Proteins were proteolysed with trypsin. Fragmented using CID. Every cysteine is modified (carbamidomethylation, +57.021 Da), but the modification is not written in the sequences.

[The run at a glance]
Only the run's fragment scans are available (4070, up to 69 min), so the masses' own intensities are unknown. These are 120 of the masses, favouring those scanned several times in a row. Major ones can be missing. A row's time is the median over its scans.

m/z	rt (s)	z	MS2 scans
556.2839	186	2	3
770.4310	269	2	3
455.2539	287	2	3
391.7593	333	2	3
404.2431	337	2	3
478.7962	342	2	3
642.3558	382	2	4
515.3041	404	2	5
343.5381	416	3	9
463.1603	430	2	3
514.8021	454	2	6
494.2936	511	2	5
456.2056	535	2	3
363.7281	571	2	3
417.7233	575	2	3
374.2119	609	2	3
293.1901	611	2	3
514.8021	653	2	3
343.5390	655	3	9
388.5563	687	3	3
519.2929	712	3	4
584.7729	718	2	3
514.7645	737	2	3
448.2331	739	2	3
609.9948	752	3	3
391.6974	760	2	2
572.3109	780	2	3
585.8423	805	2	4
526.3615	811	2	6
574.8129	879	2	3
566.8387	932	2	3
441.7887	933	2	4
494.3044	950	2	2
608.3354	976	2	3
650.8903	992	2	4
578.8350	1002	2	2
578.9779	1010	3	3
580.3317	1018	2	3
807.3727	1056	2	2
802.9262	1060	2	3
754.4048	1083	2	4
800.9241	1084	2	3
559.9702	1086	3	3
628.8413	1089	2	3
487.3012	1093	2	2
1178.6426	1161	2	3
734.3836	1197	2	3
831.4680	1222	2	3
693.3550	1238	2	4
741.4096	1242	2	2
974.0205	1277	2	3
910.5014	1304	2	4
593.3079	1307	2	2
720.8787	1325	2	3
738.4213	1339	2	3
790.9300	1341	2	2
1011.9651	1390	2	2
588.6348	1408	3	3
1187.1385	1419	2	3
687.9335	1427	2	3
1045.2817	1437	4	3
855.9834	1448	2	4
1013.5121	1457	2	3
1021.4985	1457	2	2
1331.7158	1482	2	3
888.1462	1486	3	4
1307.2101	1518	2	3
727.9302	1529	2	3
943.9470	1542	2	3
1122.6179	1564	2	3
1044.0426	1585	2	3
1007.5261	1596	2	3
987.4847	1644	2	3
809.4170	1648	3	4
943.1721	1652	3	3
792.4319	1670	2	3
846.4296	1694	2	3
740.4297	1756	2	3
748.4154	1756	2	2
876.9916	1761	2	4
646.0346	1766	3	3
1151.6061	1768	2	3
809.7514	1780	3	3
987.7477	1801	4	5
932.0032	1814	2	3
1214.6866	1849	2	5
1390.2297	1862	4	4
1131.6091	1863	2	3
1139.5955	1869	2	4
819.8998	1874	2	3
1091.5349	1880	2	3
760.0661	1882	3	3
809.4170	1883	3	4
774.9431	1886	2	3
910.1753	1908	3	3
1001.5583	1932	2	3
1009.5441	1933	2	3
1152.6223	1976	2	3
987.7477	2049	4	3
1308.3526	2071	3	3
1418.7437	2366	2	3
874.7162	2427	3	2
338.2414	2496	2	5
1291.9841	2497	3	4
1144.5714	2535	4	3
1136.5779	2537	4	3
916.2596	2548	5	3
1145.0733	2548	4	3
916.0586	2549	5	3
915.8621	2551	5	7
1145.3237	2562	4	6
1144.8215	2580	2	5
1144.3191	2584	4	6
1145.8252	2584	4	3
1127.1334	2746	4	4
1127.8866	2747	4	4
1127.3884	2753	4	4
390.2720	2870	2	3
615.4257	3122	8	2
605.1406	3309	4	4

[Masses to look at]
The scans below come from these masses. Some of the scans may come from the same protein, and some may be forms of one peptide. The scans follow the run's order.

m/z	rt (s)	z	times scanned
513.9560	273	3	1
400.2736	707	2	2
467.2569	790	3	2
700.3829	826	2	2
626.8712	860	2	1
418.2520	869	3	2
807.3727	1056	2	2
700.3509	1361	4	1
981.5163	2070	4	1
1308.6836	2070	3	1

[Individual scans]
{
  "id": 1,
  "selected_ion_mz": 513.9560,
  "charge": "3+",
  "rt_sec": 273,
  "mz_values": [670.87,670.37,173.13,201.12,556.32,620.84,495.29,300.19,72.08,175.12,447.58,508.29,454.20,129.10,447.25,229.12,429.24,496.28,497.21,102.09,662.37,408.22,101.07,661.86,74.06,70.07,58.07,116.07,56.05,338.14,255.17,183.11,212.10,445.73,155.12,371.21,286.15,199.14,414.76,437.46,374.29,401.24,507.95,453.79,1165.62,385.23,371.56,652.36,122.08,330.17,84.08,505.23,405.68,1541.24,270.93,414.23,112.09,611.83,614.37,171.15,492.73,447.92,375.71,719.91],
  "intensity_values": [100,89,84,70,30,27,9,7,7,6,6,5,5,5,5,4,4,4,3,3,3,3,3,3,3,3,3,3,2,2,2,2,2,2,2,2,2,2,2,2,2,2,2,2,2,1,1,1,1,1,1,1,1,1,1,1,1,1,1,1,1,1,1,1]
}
Plausible peptides:
1) TVVEPADRNAAIKR - 90%
Peaks accounted for:
| m/z | ion |
|---|---|
| 70.07 | imm P |
| 72.08 | imm V |
| 74.06 | a1 |
| 84.08 | imm K-NH3 |
| 112.09 | imm R-NH3 |
| 173.13 | a2 |
| 175.12 | y1 |
| 183.11 | b2-H2O |
| 199.14 | int. VV |
| 201.12 | b2 |
| 229.12 | int. VE |
| 300.19 | b3 |
| 401.24 | a4 |
| 414.23 | y11+++ |
| 414.76 | y7++ |
| 429.24 | b4 |
| 507.95 | precursor-H2O+++ |
| 508.29 | precursor-NH3+++ |
| 556.32 | y10++ |
| 611.83 | y11-H2O++ |
| 620.84 | y11++ |
| 661.86 | y12-NH3++ |
| 662.37 | y12-NH3++ 13C |
| 670.37 | y12++ |
| 670.87 | y12++ 13C |
| 719.91 | y13++ |

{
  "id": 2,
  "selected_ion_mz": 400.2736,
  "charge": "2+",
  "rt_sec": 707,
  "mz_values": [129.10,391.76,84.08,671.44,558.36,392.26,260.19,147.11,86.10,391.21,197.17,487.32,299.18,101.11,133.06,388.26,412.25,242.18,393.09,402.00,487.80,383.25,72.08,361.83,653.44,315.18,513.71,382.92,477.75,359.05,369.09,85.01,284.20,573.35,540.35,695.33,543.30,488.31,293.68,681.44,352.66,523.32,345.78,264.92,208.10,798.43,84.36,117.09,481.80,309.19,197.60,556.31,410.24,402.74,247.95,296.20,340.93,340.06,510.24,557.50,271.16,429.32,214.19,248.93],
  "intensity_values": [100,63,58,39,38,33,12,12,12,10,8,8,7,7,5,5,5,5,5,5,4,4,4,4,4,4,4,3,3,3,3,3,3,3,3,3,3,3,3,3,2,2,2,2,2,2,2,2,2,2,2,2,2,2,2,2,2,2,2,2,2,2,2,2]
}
Plausible peptides:
1) KLAVQLK - 90%
Peaks accounted for:
| m/z | ion |
|---|---|
| 72.08 | imm V |
| 84.08 | imm K-NH3 |
| 86.10 | imm L/I |
| 101.11 | a1 |
| 129.10 | y1-H2O |
| 147.11 | y1 |
| 214.19 | a2 |
| 242.18 | b2 |
| 260.19 | y2 |
| 284.20 | int. LAV |
| 296.20 | b3-NH3 |
| 388.26 | y3 |
| 391.76 | precursor-NH3++ |
| 412.25 | int. LAVQ |
| 487.32 | y4 |
| 523.32 | b5-NH3 |
| 540.35 | b5 |
| 558.36 | y5 |
| 653.44 | b6 |
| 671.44 | y6 |

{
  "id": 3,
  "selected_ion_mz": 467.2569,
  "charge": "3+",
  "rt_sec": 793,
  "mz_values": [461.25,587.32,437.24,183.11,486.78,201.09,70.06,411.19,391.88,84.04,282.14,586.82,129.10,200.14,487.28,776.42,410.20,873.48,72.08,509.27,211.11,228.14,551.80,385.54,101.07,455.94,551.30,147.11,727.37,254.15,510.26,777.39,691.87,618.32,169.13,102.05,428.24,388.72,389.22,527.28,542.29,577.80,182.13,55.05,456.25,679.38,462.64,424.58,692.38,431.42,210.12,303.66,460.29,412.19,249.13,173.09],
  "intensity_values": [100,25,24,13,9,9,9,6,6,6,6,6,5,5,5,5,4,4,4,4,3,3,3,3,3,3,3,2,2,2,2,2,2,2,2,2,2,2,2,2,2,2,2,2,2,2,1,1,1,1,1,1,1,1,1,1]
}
Plausible peptides:
1) QVAEVPPKEFQK - 99%
Peaks accounted for:
| m/z | ion |
|---|---|
| 70.06 | imm P |
| 72.08 | imm V |
| 84.04 | imm E-H2O |
| 101.07 | a1 |
| 129.10 | y1-H2O |
| 147.11 | y1 |
| 173.09 | int. AE-CO |
| 200.14 | a2 |
| 201.09 | int. AE |
| 210.12 | b2-H2O |
| 211.11 | b2-NH3 |
| 282.14 | b3-NH3 |
| 388.72 | y6++ |
| 410.20 | b4-H2O |
| 411.19 | b4-NH3 |
| 428.24 | y7-H2O++ |
| 437.24 | y7++ |
| 461.25 | precursor-H2O+++ |
| 486.78 | y8++ |
| 509.27 | b5-H2O |
| 510.26 | b5-NH3 |
| 527.28 | b5 |
| 542.29 | y9-H2O++ |
| 551.30 | y9++ |
| 577.80 | y10-H2O++ |
| 586.82 | y10++ |
| 618.32 | b11-H2O++ |
| 679.38 | y5 |
| 776.42 | y6 |
| 873.48 | y7 |

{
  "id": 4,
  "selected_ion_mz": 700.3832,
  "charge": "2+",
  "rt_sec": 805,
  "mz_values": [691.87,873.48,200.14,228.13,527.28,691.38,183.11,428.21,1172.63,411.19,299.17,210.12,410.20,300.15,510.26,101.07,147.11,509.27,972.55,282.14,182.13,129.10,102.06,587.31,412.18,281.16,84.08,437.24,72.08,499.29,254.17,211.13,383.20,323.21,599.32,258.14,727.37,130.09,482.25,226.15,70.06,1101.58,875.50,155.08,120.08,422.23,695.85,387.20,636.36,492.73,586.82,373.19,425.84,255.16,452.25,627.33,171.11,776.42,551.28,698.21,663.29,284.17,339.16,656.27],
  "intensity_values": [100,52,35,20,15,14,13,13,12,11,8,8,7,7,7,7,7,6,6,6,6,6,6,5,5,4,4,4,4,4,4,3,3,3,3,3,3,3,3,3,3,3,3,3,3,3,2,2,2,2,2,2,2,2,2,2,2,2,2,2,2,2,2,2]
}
Same neutral mass as scan 3, at another charge and at about the same time. The peaks in common include scan 3's b5, y1, y6, y7, y7++ and y10++.
Plausible peptides:
1) QVAEVPPKEFQK - 99%
Peaks accounted for:
| m/z | ion |
|---|---|
| 70.06 | imm P |
| 72.08 | imm V |
| 84.08 | imm K-NH3 |
| 101.07 | a1 |
| 102.06 | imm E |
| 120.08 | imm F |
| 129.10 | y1-H2O |
| 130.09 | y1-NH3 |
| 147.11 | y1 |
| 171.11 | int. VA |
| 200.14 | a2 |
| 210.12 | b2-H2O |
| 226.15 | int. PK |
| 228.13 | b2 |
| 258.14 | y2-NH3 |
| 281.16 | b3-H2O |
| 282.14 | b3-NH3 |
| 299.17 | b3 |
| 300.15 | int. VAE |
| 410.20 | b4-H2O |
| 411.19 | b4-NH3 |
| 422.23 | y3 |
| 428.21 | b4 |
| 437.24 | y7++ |
| 452.25 | int. PPKE |
| 499.29 | a5 |
| 509.27 | b5-H2O |
| 510.26 | b5-NH3 |
| 527.28 | b5 |
| 551.28 | y4 |
| 586.82 | y10++ |
| 599.32 | int. PPKEF |
| 627.33 | b11++ |
| 636.36 | y11++ |
| 691.38 | precursor-H2O++ |
| 691.87 | precursor-NH3++ |
| 727.37 | int. PPKEFQ |
| 776.42 | y6 |
| 873.48 | y7 |
| 972.55 | y8 |
| 1101.58 | y9 |
| 1172.63 | y10 |

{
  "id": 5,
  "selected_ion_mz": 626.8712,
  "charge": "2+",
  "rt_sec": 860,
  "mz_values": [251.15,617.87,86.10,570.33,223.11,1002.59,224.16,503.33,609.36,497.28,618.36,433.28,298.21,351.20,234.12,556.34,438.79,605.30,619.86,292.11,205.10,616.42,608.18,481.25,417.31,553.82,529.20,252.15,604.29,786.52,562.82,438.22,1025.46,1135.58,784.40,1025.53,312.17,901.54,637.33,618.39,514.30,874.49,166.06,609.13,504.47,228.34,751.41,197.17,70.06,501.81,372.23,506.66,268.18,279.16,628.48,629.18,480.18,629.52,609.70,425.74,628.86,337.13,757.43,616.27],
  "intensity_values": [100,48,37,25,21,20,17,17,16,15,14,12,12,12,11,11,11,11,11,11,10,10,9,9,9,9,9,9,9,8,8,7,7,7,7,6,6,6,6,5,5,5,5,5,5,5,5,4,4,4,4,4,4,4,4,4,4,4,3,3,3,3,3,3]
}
Plausible peptides:
1) IHTDAVLSLRK - 99%
Peaks accounted for:
| m/z | ion |
|---|---|
| 86.10 | imm L/I |
| 251.15 | b2 |
| 503.33 | y4 |
| 553.82 | b10++ |
| 570.33 | y10++ |
| 616.42 | y5 |
| 617.87 | precursor-H2O++ |
| 618.36 | precursor-NH3++ |
| 637.33 | b6 |
| 786.52 | y7 |
| 901.54 | y8 |
| 1002.59 | y9 |

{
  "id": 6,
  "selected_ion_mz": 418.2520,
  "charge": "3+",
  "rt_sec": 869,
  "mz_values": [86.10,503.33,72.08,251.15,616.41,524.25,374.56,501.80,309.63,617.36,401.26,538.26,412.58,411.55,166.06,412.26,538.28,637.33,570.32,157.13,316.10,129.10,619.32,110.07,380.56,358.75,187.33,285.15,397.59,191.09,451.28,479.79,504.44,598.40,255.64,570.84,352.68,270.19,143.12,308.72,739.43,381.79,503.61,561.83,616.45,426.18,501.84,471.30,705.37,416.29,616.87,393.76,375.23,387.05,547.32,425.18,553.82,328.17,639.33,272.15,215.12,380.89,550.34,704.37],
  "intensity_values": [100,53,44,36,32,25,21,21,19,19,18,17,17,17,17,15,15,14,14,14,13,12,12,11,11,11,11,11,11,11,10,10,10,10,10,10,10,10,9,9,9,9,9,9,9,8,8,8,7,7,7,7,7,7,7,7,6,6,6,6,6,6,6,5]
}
The same neutral mass as scan 5, at another charge and at about the same time. Recurring here: that scan's b2, b6, b10++, y4, y5 and y10++.
Plausible peptides:
1) IHTDAVLSLRK - 99%
Peaks accounted for:
| m/z | ion |
|---|---|
| 72.08 | imm V |
| 86.10 | imm L/I |
| 110.07 | imm H |
| 129.10 | y1-H2O |
| 251.15 | b2 |
| 270.19 | int. LR |
| 308.72 | y5++ |
| 393.76 | y7++ |
| 412.58 | precursor-NH3+++ |
| 416.29 | y3 |
| 425.18 | int. HTDA |
| 451.28 | y8++ |
| 501.80 | y9++ |
| 503.33 | y4 |
| 538.26 | b5 |
| 553.82 | b10++ |
| 570.32 | y10++ |
| 598.40 | y5-H2O |
| 616.41 | y5 |
| 619.32 | b6-H2O |
| 637.33 | b6 |

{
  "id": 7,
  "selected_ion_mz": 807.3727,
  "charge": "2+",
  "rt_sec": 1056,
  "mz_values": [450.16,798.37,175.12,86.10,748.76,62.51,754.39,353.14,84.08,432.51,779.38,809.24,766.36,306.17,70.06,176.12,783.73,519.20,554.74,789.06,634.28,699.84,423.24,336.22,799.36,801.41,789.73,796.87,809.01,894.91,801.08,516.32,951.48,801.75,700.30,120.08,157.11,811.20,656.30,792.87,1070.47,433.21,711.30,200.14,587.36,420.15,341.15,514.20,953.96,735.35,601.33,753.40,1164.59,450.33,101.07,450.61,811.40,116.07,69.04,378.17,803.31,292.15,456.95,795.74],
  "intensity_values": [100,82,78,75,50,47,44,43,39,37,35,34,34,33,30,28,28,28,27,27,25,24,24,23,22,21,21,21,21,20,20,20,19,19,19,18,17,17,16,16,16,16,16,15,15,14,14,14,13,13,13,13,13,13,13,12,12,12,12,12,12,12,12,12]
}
Plausible peptides: no confident match

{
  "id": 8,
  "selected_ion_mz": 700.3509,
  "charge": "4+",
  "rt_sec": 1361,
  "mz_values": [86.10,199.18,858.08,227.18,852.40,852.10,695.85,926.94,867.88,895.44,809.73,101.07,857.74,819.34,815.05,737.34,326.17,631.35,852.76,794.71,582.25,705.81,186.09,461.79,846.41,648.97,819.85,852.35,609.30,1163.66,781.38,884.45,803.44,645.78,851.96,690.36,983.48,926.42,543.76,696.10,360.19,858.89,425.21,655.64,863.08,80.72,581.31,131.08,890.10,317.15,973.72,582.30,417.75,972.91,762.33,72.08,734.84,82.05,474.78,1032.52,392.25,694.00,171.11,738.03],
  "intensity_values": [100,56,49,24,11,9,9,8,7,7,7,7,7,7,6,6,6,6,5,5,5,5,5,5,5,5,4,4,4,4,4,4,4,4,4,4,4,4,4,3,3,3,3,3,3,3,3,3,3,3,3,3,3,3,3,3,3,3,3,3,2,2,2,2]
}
Plausible peptides: none found

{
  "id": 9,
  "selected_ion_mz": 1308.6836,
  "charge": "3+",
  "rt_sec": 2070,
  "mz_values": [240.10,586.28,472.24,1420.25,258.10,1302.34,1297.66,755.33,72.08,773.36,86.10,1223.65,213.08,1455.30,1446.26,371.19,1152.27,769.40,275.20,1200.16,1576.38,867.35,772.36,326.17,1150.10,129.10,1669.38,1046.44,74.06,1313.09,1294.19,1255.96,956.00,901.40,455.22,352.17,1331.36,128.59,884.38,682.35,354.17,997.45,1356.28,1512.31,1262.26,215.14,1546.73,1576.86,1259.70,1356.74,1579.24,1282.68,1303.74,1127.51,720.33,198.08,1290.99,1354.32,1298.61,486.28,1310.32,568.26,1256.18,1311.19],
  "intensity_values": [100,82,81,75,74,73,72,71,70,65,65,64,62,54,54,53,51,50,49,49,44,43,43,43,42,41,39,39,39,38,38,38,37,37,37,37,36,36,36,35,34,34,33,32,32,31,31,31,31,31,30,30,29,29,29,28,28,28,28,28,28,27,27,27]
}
Plausible peptides:
1) QELTNWEIAQTVLVALHSSSPTQ(+0.98)EVMEEATLIVKK - 60%
2) QELTNWEIAQ(+0.98)TVLVALHSSSPTQEVMEEATLIVKK - 5%
The doubt is over which residue is modified.
Peaks accounted for, assuming the first:
| m/z | ion |
|---|---|
| 72.08 | imm V |
| 86.10 | imm L/I |
| 129.10 | y1-H2O |
| 240.10 | b2-H2O |
| 258.10 | b2 |
| 275.20 | y2 |
| 371.19 | b3 |
| 472.24 | b4 |
| 568.26 | b5-H2O |
| 586.28 | b5 |
| 755.33 | b6-NH3 |
| 772.36 | b6 |
| 884.38 | b7-NH3 |
| 901.40 | b7 |
| 997.45 | b8-NH3 |
| 1150.10 | y21++ |
| 1256.18 | y23++ |
| 1420.25 | y26++ |
| 1512.31 | y28++ |
| 1576.86 | y29++ |

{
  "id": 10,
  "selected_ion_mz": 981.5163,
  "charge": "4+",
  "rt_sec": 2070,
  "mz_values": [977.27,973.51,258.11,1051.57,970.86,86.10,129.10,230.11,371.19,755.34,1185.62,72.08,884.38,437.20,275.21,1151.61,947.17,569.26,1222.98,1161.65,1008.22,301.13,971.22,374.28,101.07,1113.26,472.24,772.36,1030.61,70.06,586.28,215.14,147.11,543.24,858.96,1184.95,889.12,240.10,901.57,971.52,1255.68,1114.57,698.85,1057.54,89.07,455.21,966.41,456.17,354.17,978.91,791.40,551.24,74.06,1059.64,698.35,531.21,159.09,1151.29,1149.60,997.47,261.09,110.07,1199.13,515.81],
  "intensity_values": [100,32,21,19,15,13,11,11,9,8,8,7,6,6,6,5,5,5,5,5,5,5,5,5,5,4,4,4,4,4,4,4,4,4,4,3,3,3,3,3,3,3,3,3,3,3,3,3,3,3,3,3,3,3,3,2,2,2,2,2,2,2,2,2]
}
Plausible peptides:
1) QELTNWEIAQTVLVALHSSSPTQEVMEEATLIVKK - 90%
Peaks accounted for:
| m/z | ion |
|---|---|
| 70.06 | imm P |
| 72.08 | imm V |
| 74.06 | y1++ |
| 86.10 | imm L/I |
| 101.07 | a1 |
| 110.07 | imm H |
| 129.10 | y1-H2O |
| 147.11 | y1 |
| 159.09 | imm W |
| 215.14 | int. LT |
| 230.11 | a2 |
| 240.10 | b2-H2O |
| 258.11 | b2 |
| 261.09 | int. ME |
| 275.21 | y2 |
| 301.13 | int. NW |
| 354.17 | b3-NH3 |
| 371.19 | b3 |
| 374.28 | y3 |
| 455.21 | b4-NH3 |
| 472.24 | b4 |
| 515.81 | y9++ |
| 569.26 | b5-NH3 |
| 586.28 | b5 |
| 755.34 | b6-NH3 |
| 772.36 | b6 |
| 884.38 | b7-NH3 |
| 901.57 | y8 |
| 977.27 | precursor-NH3++++ |
| 997.47 | b8-NH3 |
| 1008.22 | y28+++ |
| 1030.61 | y9 |
| 1057.54 | y19++ |
| 1113.26 | y30+++ |
| 1149.60 | y21++ |
| 1151.29 | y31+++ |
| 1161.65 | y10 |
| 1184.95 | y32+++ |
| 1199.13 | y22++ |
| 1255.68 | y23++ |

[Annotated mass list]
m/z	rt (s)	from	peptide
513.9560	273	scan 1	TVVEPADRNAAIKR
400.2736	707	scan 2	KLAVQLK
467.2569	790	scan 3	QVAEVPPKEFQK
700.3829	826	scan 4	QVAEVPPKEFQK
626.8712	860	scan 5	IHTDAVLSLRK
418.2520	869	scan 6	IHTDAVLSLRK
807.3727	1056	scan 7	unassigned
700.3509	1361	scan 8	unassigned
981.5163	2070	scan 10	QELTNWEIAQTVLVALHSSSPTQEVMEEATLIVKK
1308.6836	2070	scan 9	QELTNWEIAQTVLVALHSSSPTQ(+0.98)EVMEEATLIVKK (uncertain)